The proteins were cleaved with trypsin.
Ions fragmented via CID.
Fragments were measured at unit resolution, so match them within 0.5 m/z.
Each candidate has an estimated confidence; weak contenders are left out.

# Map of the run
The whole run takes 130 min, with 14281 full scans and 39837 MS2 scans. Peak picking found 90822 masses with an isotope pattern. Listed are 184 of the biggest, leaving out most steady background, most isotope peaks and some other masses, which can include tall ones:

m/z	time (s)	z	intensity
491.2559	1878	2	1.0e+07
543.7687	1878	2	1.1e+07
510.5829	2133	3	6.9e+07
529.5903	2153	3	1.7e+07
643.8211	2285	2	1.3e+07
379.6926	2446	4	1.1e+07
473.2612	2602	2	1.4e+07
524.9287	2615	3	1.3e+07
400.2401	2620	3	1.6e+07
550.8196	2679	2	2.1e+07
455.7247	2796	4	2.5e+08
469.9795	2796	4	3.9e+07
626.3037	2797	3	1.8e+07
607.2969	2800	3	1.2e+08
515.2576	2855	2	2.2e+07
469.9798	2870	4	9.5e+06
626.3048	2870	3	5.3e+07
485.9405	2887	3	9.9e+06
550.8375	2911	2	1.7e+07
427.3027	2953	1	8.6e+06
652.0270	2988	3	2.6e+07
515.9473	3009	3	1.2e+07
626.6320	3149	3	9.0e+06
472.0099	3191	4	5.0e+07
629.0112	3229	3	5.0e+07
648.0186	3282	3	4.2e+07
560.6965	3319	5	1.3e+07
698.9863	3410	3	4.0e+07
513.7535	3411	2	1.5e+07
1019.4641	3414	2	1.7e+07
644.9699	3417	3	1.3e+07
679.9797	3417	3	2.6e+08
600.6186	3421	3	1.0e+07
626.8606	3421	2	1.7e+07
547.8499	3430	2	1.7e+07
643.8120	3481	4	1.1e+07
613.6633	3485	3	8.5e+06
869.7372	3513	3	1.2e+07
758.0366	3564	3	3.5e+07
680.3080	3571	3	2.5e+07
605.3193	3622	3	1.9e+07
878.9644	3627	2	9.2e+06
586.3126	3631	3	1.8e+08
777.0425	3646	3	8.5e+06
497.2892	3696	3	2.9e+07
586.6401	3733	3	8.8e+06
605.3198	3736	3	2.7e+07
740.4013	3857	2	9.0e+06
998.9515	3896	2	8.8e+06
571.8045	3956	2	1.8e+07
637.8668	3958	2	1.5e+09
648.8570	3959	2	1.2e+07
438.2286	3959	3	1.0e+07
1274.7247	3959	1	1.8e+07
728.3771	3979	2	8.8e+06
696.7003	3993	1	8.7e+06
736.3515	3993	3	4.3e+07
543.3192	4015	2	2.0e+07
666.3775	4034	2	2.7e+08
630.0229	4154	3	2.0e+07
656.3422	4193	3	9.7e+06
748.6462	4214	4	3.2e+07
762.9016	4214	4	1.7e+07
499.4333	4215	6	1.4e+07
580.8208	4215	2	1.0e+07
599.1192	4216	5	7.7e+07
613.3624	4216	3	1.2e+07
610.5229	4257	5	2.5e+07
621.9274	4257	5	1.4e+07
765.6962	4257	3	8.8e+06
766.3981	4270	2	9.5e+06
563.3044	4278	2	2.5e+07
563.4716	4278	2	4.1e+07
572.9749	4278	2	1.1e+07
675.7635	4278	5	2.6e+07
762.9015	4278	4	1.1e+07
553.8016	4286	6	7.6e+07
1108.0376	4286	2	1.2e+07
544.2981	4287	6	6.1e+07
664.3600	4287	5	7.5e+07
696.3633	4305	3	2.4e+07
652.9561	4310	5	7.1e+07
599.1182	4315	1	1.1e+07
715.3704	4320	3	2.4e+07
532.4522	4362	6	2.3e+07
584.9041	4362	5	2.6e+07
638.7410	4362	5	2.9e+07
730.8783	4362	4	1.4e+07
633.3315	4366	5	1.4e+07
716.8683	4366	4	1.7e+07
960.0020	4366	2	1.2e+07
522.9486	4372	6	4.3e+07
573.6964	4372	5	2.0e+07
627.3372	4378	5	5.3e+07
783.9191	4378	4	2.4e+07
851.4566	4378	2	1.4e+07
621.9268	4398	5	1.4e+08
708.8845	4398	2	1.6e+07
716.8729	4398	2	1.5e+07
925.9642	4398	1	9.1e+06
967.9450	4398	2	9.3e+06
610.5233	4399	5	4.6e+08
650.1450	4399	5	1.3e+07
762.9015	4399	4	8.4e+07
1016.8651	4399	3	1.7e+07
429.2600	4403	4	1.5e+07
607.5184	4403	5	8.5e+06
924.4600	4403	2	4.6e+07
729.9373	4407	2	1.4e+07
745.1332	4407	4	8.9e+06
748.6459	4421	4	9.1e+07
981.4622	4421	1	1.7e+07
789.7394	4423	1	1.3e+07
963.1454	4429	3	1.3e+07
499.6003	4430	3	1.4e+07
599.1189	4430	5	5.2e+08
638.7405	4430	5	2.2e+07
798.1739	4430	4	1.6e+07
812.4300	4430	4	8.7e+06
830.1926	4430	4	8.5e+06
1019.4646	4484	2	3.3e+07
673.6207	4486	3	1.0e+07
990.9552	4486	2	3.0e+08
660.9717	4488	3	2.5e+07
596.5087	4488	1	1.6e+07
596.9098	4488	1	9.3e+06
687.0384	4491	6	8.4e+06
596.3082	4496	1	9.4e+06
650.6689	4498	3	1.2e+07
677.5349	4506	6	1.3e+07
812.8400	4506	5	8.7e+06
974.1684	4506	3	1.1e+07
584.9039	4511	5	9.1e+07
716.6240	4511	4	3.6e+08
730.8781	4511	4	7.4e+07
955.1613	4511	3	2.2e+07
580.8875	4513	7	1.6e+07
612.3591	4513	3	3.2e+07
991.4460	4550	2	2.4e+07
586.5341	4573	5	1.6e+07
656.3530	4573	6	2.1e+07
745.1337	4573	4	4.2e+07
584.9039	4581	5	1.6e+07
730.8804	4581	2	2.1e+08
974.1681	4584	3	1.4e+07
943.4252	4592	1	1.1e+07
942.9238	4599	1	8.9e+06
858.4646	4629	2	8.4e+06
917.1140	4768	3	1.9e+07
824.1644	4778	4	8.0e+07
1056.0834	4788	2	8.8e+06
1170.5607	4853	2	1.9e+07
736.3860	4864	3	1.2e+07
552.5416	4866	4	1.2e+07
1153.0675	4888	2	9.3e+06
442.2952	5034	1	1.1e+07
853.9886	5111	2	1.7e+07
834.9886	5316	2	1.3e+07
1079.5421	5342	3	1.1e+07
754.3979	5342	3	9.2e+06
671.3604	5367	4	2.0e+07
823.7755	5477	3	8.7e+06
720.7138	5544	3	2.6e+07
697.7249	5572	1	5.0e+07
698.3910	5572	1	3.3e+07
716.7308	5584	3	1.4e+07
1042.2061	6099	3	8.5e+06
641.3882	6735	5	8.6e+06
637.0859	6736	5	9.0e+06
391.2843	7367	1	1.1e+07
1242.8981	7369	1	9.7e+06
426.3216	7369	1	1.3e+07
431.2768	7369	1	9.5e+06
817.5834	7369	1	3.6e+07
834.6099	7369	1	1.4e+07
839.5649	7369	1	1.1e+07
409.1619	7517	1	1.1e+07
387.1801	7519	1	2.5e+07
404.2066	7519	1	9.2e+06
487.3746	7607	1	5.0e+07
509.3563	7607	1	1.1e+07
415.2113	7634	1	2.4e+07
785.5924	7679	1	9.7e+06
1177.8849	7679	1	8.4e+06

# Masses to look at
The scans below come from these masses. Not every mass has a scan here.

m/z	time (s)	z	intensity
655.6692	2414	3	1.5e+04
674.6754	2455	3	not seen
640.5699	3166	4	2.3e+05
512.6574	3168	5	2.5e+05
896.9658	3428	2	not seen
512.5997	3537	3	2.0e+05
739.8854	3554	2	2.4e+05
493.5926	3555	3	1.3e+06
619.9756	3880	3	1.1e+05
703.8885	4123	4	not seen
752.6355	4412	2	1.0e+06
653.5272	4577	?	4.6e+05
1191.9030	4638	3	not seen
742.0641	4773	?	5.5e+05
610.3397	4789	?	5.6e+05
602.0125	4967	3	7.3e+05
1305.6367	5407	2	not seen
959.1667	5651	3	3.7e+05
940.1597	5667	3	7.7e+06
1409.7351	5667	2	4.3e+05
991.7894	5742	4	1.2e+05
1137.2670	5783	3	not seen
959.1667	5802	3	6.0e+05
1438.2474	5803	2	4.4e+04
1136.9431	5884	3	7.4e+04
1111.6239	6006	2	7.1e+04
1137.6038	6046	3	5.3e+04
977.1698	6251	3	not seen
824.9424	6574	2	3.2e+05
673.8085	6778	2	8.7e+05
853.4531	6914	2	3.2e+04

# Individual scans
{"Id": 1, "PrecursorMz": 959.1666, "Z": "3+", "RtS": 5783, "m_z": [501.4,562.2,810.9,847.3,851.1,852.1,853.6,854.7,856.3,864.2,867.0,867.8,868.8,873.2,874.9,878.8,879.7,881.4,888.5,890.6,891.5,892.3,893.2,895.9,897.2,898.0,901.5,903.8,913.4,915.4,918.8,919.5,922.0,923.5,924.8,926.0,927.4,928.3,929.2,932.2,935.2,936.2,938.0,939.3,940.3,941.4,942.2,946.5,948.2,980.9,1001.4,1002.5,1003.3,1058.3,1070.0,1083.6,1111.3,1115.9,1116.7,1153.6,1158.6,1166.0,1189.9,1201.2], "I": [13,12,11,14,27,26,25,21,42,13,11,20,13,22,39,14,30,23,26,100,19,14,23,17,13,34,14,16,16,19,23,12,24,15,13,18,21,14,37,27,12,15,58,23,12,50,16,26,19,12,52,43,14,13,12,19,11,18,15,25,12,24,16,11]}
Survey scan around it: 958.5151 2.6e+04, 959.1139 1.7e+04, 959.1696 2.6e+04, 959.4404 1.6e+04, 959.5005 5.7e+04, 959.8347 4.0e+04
Identified fragments: y5 at 562.2 | y9 at 1001.4 | b14 2+ at 881.4 | b15 2+ at 938.0 | b20 2+ at 1201.2 | b15-H2O 2+ at 929.2
Proposed sequence: [Carbamidomethyl]-NLEVLNFFNNQIEELPTQISSLQK, probability 20% / NLEVLNFFNNQIEE[Carbamidomethyl]LPTQISSLQK, probability 5% / NLEVLNFFNNQIE[Carbamidomethyl]ELPTQISSLQK, probability 5% / NLE[Carbamidomethyl]VLNFFNNQIEELPTQISSLQK, probability 5% / none of these, probability 65%
Same sequence; the site is what is uncertain.

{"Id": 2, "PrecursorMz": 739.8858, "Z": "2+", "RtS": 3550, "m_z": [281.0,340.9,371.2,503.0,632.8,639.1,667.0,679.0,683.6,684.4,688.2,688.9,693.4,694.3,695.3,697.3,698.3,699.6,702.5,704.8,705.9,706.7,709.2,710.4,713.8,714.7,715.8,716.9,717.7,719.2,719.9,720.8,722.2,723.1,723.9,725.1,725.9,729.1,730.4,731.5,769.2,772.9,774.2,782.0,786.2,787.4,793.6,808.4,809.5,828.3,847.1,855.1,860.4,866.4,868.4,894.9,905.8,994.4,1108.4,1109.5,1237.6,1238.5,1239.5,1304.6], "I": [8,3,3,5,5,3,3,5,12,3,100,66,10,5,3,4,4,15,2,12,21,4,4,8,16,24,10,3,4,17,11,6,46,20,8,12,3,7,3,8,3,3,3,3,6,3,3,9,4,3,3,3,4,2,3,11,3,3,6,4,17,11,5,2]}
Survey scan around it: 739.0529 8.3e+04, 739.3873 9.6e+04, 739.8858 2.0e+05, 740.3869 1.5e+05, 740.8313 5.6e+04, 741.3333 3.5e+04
Identified fragments: y5 at 693.4 | y6 at 808.4 | y7 at 994.4 | y8 at 1108.4 | y9 at 1237.6 | y10 2+ at 683.6 | b3 at 371.2 | b6 at 786.2 | b10 at 1304.6 | y5 iso1 at 694.3 | b6 iso1 at 787.4 | y6 iso1 at 809.5 | y8 iso1 at 1109.5 | y9 iso1 at 1238.5
Proposed sequence: LKENWDYLLER, probability 90%

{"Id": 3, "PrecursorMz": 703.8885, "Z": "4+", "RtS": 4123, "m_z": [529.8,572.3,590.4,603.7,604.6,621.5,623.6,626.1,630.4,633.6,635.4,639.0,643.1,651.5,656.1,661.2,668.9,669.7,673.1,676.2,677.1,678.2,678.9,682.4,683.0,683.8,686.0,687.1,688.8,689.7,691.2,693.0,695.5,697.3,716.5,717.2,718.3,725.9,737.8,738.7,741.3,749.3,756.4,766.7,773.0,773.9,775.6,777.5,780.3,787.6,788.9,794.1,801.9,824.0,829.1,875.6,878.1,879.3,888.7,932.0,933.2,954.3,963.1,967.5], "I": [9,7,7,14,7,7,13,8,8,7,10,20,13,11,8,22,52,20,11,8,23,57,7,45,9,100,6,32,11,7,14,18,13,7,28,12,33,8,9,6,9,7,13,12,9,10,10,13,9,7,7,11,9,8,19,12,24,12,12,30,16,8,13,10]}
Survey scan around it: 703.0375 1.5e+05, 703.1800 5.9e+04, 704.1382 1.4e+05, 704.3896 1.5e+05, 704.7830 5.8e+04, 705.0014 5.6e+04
Identified fragments: y12 2+ at 643.1 | b5 at 678.2 | b12 2+ at 716.5 | b15 2+ at 878.1 | b17 2+ at 963.1 | y6 or b5-NH3 at 661.2 | b19 3+ or b6-NH3 at 718.3
Proposed sequence: [Carbamidomethyl]-ELHIQGNRLTVLPPELGNLDLTGQK, probability 30% / ELH[Carbamidomethyl]IQGNRLTVLPPELGNLDLTGQK, probability 5% / none of these, probability 65%
Same sequence; the site is what is uncertain.

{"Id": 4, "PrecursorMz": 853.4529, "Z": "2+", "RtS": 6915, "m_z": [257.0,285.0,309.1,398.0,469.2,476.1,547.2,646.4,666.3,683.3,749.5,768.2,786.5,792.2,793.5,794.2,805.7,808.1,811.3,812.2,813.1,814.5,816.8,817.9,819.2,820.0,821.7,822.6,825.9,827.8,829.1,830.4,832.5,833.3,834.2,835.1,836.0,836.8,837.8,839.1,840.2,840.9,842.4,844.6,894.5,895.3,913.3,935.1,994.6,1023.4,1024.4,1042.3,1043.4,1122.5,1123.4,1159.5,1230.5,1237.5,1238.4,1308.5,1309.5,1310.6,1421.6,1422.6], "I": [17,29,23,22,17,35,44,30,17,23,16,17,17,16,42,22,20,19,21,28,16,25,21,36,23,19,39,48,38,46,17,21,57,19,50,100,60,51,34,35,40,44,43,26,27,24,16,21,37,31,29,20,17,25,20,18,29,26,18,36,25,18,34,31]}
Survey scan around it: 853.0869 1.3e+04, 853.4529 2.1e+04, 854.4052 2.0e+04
Identified fragments: y4 at 476.1 | y5 at 547.2 | y6 at 646.4 | y7 at 793.5 | y8 at 894.5 | y9 at 1023.4 | y10 at 1122.5 | y11 at 1237.5 | y12 at 1308.5 | y13 at 1421.6 | b2 at 285.0 | b3 at 398.0 | b4 at 469.2 | b6 at 683.3 | b7 at 812.2 | b8 at 913.3 | b10 at 1159.5 | b11 at 1230.5 | b6-NH3 at 666.3 | a2 at 257.0 | p-H2O 2+ at 844.6 | b7 iso1 at 813.1 | y10 iso1 at 1123.4 | y11 iso1 at 1238.4 | y12 iso1 at 1309.5 | y13 iso1 at 1422.6
Proposed sequence: [Carbamidomethyl]-NLLADVETFVADTLK, probability 85% / none of these, probability 15%

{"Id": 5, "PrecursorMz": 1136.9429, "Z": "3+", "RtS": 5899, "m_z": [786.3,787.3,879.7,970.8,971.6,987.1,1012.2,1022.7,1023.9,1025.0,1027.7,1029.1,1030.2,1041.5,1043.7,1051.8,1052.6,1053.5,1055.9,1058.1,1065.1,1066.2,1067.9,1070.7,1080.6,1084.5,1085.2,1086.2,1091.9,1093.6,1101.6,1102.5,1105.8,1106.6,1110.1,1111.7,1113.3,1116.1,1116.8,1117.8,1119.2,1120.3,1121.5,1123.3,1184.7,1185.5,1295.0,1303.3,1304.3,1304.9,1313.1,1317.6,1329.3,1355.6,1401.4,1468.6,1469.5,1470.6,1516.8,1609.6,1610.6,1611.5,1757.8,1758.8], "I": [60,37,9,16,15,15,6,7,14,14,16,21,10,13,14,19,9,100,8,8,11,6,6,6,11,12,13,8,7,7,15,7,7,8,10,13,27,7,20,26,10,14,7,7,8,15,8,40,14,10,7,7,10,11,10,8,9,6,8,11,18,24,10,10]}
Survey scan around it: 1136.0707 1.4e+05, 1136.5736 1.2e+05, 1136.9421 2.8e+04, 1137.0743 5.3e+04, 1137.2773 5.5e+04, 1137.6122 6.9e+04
Identified fragments: y7 at 786.3 | y10 at 1101.6 | y20 2+ at 1027.7 | y23 2+ at 1184.7 | b11 at 1041.5 | b14 at 1355.6 | b27-H2O 2+ at 1303.3 | b10 or y19 2+ at 970.8 | y21 2+ or y10-NH3 at 1084.5 | b30 2+ or b15 at 1468.6 | y7 iso1 at 787.3 | y10 iso1 at 1102.5
Proposed sequence: EATTLANGVLASLNLPAAIEDVSGDTVPQSILTK, probability 60% / none of these, probability 40%

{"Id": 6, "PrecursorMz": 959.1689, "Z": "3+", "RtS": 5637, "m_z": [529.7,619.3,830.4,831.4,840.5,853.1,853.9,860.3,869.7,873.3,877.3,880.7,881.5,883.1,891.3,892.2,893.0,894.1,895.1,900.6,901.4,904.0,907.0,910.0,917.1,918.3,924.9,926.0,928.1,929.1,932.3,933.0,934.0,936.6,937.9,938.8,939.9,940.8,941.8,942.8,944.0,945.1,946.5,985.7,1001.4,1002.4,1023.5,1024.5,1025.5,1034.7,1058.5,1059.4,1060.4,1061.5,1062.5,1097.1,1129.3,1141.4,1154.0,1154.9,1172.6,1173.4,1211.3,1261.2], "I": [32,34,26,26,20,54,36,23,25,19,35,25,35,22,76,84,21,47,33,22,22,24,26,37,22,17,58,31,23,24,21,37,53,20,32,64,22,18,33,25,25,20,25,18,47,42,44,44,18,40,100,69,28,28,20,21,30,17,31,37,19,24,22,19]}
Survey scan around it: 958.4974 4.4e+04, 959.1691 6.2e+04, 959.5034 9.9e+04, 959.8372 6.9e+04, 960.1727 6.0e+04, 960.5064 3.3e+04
Identified fragments: none
Proposed sequence: unknown

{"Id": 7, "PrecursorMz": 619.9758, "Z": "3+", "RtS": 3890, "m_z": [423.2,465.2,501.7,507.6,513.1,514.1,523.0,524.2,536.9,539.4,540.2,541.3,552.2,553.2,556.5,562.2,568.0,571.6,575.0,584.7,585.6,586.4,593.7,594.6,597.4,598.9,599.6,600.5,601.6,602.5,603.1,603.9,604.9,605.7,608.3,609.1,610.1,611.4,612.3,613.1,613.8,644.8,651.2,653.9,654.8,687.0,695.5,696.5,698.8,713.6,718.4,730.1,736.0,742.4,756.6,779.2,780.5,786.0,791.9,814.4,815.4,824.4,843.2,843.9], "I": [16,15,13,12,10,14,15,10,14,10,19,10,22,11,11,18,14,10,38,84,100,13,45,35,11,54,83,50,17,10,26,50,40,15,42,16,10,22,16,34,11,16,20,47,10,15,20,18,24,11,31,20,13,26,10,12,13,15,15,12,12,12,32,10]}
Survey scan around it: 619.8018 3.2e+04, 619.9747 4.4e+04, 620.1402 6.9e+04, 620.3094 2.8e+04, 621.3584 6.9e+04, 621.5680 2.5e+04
Identified fragments: y3 at 423.2 | y4 at 552.2 | y5 at 651.2 | y6 at 814.4 | y12 2+ at 730.1 | b9 2+ at 523.0 | b11 2+ at 653.9 | b12 2+ at 718.4 | b13 2+ at 791.9 | y7 2+ or b8 2+ at 465.2 | y4 iso1 at 553.2
Proposed sequence: [Carbamidomethyl]-GRELPTAFDYVEFTR, probability 60% / none of these, probability 40%

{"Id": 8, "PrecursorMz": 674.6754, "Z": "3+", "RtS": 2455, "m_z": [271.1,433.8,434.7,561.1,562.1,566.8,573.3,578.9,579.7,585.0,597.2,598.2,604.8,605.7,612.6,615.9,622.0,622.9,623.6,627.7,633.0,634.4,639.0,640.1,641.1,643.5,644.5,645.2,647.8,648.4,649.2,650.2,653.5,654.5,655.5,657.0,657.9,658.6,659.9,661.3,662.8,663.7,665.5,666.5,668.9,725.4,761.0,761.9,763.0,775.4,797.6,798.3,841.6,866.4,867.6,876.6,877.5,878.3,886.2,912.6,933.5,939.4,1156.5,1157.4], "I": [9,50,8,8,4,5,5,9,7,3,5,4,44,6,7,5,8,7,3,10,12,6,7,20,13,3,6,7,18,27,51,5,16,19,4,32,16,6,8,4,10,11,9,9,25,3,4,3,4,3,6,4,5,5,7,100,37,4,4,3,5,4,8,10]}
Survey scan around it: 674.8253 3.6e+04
Identified fragments: y6 at 573.3 | y9 at 866.4 | y9 2+ at 433.8 | y17 2+ at 876.6 | y18 2+ at 933.5 | b2 at 271.1 | b10 at 1156.5 | b10 2+ at 578.9 | b13 2+ at 725.4 | b14 2+ at 761.0 | b5-H2O at 653.5 | b11 2+ or y13 2+ at 627.7 | p-H2O 3+ at 668.9
Proposed sequence: [Carbamidomethyl]-VNPFRPGDSEPPVAAGAQR, probability 40% / none of these, probability 60%

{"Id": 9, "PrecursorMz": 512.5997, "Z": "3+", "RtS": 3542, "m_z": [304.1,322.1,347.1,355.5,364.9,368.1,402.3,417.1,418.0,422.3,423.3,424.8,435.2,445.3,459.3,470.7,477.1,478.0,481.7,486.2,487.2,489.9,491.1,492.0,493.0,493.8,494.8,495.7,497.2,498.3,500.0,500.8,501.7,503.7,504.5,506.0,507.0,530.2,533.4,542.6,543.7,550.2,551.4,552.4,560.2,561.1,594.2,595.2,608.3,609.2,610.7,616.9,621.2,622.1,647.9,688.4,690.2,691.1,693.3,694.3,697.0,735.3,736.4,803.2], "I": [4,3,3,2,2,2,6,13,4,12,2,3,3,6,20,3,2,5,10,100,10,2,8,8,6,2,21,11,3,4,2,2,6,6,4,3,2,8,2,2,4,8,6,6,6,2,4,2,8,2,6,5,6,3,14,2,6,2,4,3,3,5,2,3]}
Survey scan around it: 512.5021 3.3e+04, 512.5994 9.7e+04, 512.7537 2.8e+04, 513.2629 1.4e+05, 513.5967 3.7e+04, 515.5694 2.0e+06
Identified fragments: y2 at 304.1 | y3 at 417.1 | b6 2+ at 422.3 | b7-H2O 2+ at 494.8 | y3 iso1 at 418.0
Proposed sequence: [Carbamidomethyl]-LKENWDYLLER, probability 55% / LKE[Carbamidomethyl]NWDYLLER, probability 10% / none of these, probability 35%
Same sequence; the site is what is uncertain.

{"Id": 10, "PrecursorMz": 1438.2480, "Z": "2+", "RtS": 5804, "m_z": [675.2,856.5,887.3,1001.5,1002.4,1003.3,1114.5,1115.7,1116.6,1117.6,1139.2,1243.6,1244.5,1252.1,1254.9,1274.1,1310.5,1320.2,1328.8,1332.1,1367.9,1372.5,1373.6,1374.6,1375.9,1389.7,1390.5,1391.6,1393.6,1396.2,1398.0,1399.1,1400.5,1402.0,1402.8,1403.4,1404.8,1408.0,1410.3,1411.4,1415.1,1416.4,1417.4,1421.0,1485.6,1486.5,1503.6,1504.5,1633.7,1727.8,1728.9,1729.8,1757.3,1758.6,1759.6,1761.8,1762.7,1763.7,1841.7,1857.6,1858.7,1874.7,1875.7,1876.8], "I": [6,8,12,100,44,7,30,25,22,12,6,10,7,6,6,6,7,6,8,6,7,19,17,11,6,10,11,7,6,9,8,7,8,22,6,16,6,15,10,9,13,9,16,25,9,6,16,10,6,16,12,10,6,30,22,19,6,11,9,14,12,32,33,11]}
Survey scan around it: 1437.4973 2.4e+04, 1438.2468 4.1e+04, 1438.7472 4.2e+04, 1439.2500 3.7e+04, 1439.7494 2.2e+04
Identified fragments: y6 at 675.2 | y9 at 1001.5 | y10 at 1114.5 | y11 at 1243.6 | y15 at 1727.8 | y16 at 1841.7 | b7 at 887.3 | b11 at 1390.5 | b12 at 1503.6 | b14 at 1761.8 | b15 at 1874.7 | b11-H2O or y12 at 1372.5 | y13 or b12-H2O at 1485.6 | y9 iso1 at 1002.4 | y10 iso1 at 1115.7 | b11 iso1 at 1391.6 | b12 iso1 at 1504.5 | y15 iso1 at 1728.9 | b14 iso1 at 1762.7 | b15 iso1 at 1875.7
Proposed sequence: [Carbamidomethyl]-NLEVLNFFNNQIEELPTQISSLQK, probability 35% / none of these, probability 65%

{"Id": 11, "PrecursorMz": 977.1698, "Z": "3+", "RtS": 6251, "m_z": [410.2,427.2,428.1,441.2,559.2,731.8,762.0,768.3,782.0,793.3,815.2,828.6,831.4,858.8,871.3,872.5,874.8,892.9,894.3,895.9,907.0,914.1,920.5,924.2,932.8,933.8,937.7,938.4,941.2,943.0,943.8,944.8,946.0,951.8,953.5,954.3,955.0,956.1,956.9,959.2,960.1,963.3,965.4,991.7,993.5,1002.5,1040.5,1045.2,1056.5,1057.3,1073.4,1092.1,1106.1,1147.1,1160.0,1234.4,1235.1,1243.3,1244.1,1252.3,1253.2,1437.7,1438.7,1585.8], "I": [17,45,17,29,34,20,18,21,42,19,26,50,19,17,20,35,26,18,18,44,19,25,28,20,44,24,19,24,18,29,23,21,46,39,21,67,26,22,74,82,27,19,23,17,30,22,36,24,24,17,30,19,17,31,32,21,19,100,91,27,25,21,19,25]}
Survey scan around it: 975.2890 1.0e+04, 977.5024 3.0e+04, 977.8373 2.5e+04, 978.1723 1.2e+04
Identified fragments: none
Proposed sequence: not identified

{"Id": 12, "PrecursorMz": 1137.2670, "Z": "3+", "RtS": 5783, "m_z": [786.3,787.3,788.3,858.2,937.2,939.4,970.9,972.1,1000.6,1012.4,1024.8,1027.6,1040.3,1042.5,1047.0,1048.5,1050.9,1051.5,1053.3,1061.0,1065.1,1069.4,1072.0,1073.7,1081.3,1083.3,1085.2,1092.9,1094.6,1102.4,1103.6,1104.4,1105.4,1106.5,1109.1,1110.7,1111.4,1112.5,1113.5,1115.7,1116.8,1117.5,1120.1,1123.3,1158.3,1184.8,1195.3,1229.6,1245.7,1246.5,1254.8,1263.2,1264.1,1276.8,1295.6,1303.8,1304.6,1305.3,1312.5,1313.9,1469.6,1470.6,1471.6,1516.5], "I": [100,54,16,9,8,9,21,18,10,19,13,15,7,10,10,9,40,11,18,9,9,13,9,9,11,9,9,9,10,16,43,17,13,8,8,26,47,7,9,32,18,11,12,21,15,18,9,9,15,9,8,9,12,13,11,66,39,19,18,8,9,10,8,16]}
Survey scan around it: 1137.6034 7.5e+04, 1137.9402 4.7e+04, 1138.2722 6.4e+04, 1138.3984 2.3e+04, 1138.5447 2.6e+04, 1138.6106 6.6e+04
Identified fragments: y7 at 786.3 | y11 at 1158.3 | y12 at 1245.7 | y19 2+ at 970.9 | y20 2+ at 1027.6 | y23 2+ at 1184.8 | y25 2+ at 1276.8 | b9 at 858.2 | b11 at 1042.5 | b15 at 1469.6 | b26 2+ at 1263.2 | b27 2+ at 1312.5 | b12-H2O at 1111.4 | b27-H2O 2+ at 1303.8 | y7 iso1 at 787.3 | y12 iso1 at 1246.5 | b15 iso1 at 1470.6
Proposed sequence: EATTLAN[Deamidated]GVLASLNLPAAIEDVSGDTVPQSILTK, probability 55% / none of these, probability 45%

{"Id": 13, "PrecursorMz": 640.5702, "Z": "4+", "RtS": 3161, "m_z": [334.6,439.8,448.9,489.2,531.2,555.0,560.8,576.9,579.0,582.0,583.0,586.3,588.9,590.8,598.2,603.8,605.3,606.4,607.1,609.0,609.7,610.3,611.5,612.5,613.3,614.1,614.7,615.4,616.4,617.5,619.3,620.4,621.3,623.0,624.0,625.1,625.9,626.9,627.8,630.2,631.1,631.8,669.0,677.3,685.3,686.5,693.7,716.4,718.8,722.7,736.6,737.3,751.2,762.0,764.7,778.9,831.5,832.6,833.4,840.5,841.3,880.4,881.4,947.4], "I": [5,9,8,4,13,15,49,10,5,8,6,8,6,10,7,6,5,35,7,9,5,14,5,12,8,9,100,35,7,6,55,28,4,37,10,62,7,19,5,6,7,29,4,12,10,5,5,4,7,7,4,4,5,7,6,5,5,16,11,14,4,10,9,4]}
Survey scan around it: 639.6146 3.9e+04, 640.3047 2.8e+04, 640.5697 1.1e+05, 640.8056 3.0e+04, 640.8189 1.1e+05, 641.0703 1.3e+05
Identified fragments: y5 at 531.2 | y8 2+ at 448.9 | y15 2+ at 840.5 | y15 3+ at 560.8 | b7 at 751.2 | b15 2+ at 832.6 | y11 2+ or b6 at 623.0
Proposed sequence: ISGHLDQEPSLHYADLDHSVLGR, probability 90%

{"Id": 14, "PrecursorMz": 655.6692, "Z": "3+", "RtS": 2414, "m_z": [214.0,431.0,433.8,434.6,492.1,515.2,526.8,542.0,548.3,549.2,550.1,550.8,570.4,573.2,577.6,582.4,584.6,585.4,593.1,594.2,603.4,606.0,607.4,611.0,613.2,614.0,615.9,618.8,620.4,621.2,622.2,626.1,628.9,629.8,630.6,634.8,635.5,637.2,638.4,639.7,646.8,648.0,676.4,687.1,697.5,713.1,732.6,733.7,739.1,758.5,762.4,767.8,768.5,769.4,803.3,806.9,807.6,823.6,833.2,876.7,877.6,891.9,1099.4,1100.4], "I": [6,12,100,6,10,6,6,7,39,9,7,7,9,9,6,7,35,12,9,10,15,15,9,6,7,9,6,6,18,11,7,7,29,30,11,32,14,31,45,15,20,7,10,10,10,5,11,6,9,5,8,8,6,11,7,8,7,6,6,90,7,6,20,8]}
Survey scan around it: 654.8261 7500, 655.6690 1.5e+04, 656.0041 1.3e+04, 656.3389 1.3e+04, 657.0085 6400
Identified fragments: y4 at 431.0 | y6 at 573.2 | y8 at 769.4 | y9 2+ at 433.8 | y14 2+ at 676.4 | y17 2+ at 876.7 | y17 3+ at 584.6 | b2 at 214.0 | b10 at 1099.4 | b14 2+ at 732.6 | b15 2+ at 767.8 | y13-H2O 2+ at 618.8 | b12-H2O 2+ at 638.4 | b10 iso1 at 1100.4
Proposed sequence: VNPFRPGDSEPPVAAGAQR, probability 99%

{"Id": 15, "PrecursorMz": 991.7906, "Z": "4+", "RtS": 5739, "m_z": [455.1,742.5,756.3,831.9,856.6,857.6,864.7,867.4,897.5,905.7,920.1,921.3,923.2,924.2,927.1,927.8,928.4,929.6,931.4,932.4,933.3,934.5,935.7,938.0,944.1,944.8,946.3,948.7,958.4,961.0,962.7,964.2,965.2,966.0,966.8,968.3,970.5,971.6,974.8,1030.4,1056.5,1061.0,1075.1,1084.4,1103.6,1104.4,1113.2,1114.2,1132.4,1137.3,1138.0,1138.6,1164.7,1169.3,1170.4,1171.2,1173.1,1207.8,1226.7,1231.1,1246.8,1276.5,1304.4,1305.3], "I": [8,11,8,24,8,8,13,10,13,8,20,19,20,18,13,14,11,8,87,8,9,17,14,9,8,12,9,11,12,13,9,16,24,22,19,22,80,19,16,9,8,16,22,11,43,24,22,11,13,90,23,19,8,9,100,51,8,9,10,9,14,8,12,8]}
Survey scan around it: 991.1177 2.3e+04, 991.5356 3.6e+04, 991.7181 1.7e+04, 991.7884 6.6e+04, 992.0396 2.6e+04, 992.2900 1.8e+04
Identified fragments: y19 2+ at 1056.5 | y20 2+ at 1113.2 | y30 3+ at 1103.6 | y31 3+ at 1137.3 | b5 at 455.1 | b15 2+ at 756.3
Proposed sequence: AVGNIVTGDDIQTQVILNC[Carbamidomethyl]SALQSLLHLLSSPKESIK picked at isotope +2, probability 50% / AVGNIVTGDDIQTQVILN[Deamidated]C[Carbamidomethyl]SALQSLLHLLSSPKESIK picked at isotope +1, probability 10% / AVGNIVTGDDIQTQVILNC[Carbamidomethyl]SALQ[Deamidated]SLLHLLSSPKESIK picked at isotope +1, probability 10% / none of these, probability 30%
Deamidation and a 13C precursor both add about 1 Da.

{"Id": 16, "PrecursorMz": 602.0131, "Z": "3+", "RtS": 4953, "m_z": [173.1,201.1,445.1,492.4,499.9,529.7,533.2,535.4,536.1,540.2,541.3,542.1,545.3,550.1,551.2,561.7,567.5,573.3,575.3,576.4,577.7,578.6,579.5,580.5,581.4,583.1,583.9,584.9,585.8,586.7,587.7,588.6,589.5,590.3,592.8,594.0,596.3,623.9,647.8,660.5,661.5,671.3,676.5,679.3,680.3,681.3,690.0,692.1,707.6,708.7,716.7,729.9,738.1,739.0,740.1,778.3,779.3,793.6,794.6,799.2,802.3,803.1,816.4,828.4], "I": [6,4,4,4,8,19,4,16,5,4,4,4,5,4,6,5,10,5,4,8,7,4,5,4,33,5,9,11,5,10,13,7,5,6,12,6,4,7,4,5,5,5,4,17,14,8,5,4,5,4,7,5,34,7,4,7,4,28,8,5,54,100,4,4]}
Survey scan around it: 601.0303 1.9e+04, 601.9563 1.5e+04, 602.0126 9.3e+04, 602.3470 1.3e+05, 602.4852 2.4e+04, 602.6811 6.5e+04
Identified fragments: y4 at 551.2 | y5 at 679.3 | y6 at 778.3 | y9 2+ at 567.5 | y10 2+ at 623.9 | y12 2+ at 738.1 | y13 2+ at 802.3 | y13 3+ at 535.4 | b2 at 201.1 | b4 at 445.1 | b6 at 671.3 | y13-H2O 2+ at 793.6 | y6 iso1 at 779.3
Proposed sequence: SIEDLLKNIVKEQFK, probability 99%

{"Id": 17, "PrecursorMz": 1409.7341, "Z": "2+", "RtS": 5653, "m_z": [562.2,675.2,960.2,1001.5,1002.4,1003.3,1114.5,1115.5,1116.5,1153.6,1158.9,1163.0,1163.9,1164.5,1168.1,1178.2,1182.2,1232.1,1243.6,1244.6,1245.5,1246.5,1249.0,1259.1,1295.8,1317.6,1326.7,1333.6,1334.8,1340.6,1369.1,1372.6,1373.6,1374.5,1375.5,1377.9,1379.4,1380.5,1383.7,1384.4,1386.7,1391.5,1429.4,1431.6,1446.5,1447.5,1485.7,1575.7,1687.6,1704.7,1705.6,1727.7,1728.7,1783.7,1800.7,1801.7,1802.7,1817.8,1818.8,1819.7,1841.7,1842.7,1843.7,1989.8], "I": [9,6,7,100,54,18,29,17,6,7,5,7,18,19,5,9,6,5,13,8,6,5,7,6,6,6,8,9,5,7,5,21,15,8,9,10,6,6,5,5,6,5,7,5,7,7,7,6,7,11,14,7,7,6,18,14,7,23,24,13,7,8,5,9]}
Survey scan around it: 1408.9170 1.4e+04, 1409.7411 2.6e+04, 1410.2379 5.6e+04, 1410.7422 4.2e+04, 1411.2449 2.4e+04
Identified fragments: y5 at 562.2 | y6 at 675.2 | y9 at 1001.5 | y10 at 1114.5 | y11 at 1243.6 | y12 at 1372.6 | y13 at 1485.7 | y20 2+ at 1182.2 | b11 at 1333.6 | b12 at 1446.5 | b13 at 1575.7 | b14 at 1704.7 | b15 at 1817.8 | b14-NH3 at 1687.6 | y9 iso1 at 1002.4 | y10 iso1 at 1115.5 | y11 iso1 at 1244.6 | b11 iso1 at 1334.8 | y12 iso1 at 1373.6 | b12 iso1 at 1447.5 | b14 iso1 at 1705.6 | b15 iso1 at 1818.8
Proposed sequence: NLEVLNFFNNQIEELPTQISSLQK, probability 99%

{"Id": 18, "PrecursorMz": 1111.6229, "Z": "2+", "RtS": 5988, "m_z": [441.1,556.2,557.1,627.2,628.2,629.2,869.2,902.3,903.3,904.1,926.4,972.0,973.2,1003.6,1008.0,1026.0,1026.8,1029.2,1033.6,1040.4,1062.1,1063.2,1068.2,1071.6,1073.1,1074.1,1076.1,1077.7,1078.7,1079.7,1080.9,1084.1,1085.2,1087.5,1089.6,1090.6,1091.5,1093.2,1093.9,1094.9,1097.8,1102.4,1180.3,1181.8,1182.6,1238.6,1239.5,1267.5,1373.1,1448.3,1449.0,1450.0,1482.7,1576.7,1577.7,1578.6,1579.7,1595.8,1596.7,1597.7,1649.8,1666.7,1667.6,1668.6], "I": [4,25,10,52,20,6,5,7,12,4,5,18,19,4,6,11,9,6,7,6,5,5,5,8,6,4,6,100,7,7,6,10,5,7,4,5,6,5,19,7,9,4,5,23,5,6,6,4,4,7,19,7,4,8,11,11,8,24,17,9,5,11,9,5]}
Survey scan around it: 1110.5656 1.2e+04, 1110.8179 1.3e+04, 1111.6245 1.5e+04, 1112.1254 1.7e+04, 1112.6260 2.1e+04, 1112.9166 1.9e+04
Identified fragments: y5 at 556.2 | y6 at 627.2 | y9 at 926.4 | y12 at 1267.5 | y15 at 1576.7 | b14 at 1482.7 | b15 at 1595.8 | b16 at 1666.7 | y4-H2O at 441.1 | b15-H2O at 1577.7 | b16-NH3 at 1649.8 | y5 iso1 at 557.1 | b15-H2O iso1 at 1578.6 | b15 iso1 at 1596.7 | b16 iso1 at 1667.6
Proposed sequence: [Carbamidomethyl]-SISTSLPVLDLIDAIAPNAVR, probability 35% / none of these, probability 65%

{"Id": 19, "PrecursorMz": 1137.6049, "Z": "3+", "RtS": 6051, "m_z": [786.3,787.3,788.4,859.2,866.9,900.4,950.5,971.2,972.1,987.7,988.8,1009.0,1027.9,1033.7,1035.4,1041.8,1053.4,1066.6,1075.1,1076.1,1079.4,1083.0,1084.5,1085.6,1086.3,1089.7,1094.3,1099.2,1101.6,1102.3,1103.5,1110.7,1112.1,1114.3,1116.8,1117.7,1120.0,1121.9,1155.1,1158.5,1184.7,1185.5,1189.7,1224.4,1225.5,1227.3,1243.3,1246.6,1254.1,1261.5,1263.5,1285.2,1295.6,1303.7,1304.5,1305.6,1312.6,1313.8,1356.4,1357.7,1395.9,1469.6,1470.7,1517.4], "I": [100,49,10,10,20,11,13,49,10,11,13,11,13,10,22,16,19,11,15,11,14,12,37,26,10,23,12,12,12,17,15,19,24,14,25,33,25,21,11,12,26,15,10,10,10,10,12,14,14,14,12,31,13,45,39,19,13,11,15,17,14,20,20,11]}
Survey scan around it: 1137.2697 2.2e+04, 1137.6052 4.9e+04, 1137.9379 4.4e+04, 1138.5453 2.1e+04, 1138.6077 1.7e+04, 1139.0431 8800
Identified fragments: y7 at 786.3 | y10 at 1101.6 | y11 at 1158.5 | y19 2+ at 971.2 | b15 at 1469.6 | b21 2+ at 1033.7 | b22 2+ at 1083.0 | b24 2+ at 1155.1 | b27 2+ at 1312.6 | b23-H2O 2+ at 1117.7 | b27-H2O 2+ at 1303.7 | y7 iso1 at 787.3 | b15 iso1 at 1470.7
Proposed sequence: EATTLANGVLASLN[Deamidated]LPAAIEDVSGDTVPQSILTK picked at isotope +1, probability 60% / none of these, probability 40%

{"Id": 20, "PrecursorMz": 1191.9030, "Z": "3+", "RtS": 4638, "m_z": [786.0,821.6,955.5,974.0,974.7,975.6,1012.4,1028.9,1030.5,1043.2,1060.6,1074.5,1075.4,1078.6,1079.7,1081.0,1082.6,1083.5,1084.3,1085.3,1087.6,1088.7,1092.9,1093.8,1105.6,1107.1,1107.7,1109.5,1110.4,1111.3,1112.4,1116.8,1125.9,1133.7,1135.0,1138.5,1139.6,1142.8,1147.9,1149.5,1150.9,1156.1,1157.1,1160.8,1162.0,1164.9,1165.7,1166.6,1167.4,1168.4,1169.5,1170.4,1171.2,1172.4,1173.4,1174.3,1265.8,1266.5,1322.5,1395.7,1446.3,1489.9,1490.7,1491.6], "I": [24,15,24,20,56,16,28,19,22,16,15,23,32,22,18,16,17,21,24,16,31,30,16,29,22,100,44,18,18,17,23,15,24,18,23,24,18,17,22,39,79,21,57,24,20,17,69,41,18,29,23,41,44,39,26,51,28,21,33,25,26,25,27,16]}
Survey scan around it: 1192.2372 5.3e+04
Identified fragments: y14 2+ at 786.0 | y15 2+ at 821.6 | y20 2+ at 1087.6 | y22 2+ at 1165.7 | y24 2+ at 1265.8 | y25 2+ at 1322.5 | y26 2+ at 1395.7 | y27 2+ at 1446.3 | y28 2+ at 1489.9
Proposed sequence: FGQDFSTFLEAGVEM[Oxidation]AGQAPSQEDRAQVVSNLK picked at isotope +1, probability 35% / none of these, probability 65%

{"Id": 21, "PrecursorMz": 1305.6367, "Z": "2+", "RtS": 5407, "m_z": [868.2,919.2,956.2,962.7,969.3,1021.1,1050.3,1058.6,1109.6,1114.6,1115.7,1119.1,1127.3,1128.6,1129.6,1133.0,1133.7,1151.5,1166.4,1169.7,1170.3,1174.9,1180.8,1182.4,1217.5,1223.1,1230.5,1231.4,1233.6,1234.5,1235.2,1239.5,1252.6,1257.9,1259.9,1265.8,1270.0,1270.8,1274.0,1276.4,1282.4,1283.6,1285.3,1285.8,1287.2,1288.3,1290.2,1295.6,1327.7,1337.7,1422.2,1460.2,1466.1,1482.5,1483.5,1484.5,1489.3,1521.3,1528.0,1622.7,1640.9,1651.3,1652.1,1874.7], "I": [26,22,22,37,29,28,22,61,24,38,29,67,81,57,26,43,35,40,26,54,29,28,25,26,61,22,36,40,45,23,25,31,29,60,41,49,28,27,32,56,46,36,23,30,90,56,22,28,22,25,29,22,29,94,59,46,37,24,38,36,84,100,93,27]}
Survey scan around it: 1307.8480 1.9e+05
Identified fragments: none
Proposed sequence: no confident match

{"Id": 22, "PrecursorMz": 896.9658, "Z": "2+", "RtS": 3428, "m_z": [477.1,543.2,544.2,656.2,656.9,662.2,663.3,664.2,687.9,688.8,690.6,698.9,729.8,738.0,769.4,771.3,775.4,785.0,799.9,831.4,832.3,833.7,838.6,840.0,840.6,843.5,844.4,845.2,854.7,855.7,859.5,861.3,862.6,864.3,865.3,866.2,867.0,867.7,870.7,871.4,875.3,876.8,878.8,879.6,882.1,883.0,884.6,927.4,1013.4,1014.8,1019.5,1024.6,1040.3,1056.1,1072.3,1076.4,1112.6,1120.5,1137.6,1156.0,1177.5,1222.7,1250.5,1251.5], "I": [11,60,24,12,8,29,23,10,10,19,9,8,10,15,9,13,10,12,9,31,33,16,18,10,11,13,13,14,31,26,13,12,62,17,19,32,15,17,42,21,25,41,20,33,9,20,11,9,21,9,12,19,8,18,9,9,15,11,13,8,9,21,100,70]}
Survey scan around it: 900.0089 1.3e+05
Identified fragments: y5 at 543.2 | y6 at 656.2 | y7 at 769.4 | y8 at 884.6 | b4 at 477.1 | b8 at 1024.6 | b9 at 1137.6 | b10 at 1250.5 | b9-NH3 at 1120.5 | y5 iso1 at 544.2 | b10 iso1 at 1251.5
Proposed sequence: [Gln->pyro-Glu]-QHEVFERDIIPLGEK, probability 90%

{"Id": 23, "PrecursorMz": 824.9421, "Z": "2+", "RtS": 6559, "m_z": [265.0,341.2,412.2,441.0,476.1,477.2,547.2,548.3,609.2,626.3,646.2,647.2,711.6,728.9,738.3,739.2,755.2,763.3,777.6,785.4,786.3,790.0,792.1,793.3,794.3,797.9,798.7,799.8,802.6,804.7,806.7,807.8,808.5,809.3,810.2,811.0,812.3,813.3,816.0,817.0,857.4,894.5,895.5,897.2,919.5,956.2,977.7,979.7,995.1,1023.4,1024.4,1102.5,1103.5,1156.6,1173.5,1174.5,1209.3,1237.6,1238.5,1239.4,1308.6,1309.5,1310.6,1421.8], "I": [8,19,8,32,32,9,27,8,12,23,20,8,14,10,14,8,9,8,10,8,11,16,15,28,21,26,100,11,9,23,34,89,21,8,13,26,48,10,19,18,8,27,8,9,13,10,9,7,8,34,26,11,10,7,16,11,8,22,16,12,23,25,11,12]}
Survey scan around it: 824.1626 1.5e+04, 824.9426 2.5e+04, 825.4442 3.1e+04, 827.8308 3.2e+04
Against scan 4, this peptide measures about 57.02 Da lighter. Shared peaks include scan 4's y4, y5, y6, y7, y8, y9, y11 and y12. Moved by the same mass: that scan's b3 to 341.2, b4 to 412.2, b6 to 626.3, b7 to 755.2, b10 to 1102.5.
Identified fragments: y4 at 476.1 | y5 at 547.2 | y6 at 646.2 | y7 at 793.3 | y8 at 894.5 | y9 at 1023.4 | y11 at 1237.6 | y12 at 1308.6 | y13 2+ at 711.6 | b3 at 341.2 | b4 at 412.2 | b6 at 626.3 | b7 at 755.2 | b10 at 1102.5 | b11 at 1173.5 | b6-NH3 at 609.2 | b7-NH3 at 738.3 | b11-NH3 at 1156.6 | p-H2O 2+ at 816.0 | y4 iso1 at 477.2 | y5 iso1 at 548.3 | y6 iso1 at 647.2 | b7-NH3 iso1 at 739.2 | y8 iso1 at 895.5 | y9 iso1 at 1024.4 | b11 iso1 at 1174.5 | y11 iso1 at 1238.5
Proposed sequence: NLLADVETFVADTLK, probability 99%

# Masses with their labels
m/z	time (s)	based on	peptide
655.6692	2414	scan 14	VNPFRPGDSEPPVAAGAQR
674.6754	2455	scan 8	[Carbamidomethyl]-VNPFRPGDSEPPVAAGAQR (only a guess)
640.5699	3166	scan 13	ISGHLDQEPSLHYADLDHSVLGR
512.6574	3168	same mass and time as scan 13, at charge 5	ISGHLDQEPSLHYADLDHSVLGR
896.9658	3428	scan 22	[Gln->pyro-Glu]-QHEVFERDIIPLGEK
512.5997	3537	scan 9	[Carbamidomethyl]-LKENWDYLLER (uncertain)
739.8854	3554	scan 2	LKENWDYLLER
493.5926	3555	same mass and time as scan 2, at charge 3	LKENWDYLLER
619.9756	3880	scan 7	[Carbamidomethyl]-GRELPTAFDYVEFTR (uncertain)
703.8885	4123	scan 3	[Carbamidomethyl]-ELHIQGNRLTVLPPELGNLDLTGQK (only a guess)
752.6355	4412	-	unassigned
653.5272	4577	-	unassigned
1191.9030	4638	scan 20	FGQDFSTFLEAGVEM[Oxidation]AGQAPSQEDRAQVVSNLK picked at isotope +1 (only a guess)
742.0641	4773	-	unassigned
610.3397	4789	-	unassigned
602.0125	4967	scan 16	SIEDLLKNIVKEQFK
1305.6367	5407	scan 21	unassigned
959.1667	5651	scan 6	unassigned
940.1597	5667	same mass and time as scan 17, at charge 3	NLEVLNFFNNQIEELPTQISSLQK
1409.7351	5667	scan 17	NLEVLNFFNNQIEELPTQISSLQK
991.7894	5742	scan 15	AVGNIVTGDDIQTQVILNC[Carbamidomethyl]SALQSLLHLLSSPKESIK picked at isotope +2 (only a guess)
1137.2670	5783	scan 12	EATTLAN[Deamidated]GVLASLNLPAAIEDVSGDTVPQSILTK (uncertain)
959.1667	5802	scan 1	[Carbamidomethyl]-NLEVLNFFNNQIEELPTQISSLQK (only a guess)
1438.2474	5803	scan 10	[Carbamidomethyl]-NLEVLNFFNNQIEELPTQISSLQK (only a guess)
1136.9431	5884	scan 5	EATTLANGVLASLNLPAAIEDVSGDTVPQSILTK (uncertain)
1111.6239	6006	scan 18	[Carbamidomethyl]-SISTSLPVLDLIDAIAPNAVR (only a guess)
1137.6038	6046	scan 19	EATTLANGVLASLN[Deamidated]LPAAIEDVSGDTVPQSILTK picked at isotope +1 (uncertain)
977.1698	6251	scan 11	unassigned
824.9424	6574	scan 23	NLLADVETFVADTLK
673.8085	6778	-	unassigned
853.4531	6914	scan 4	[Carbamidomethyl]-NLLADVETFVADTLK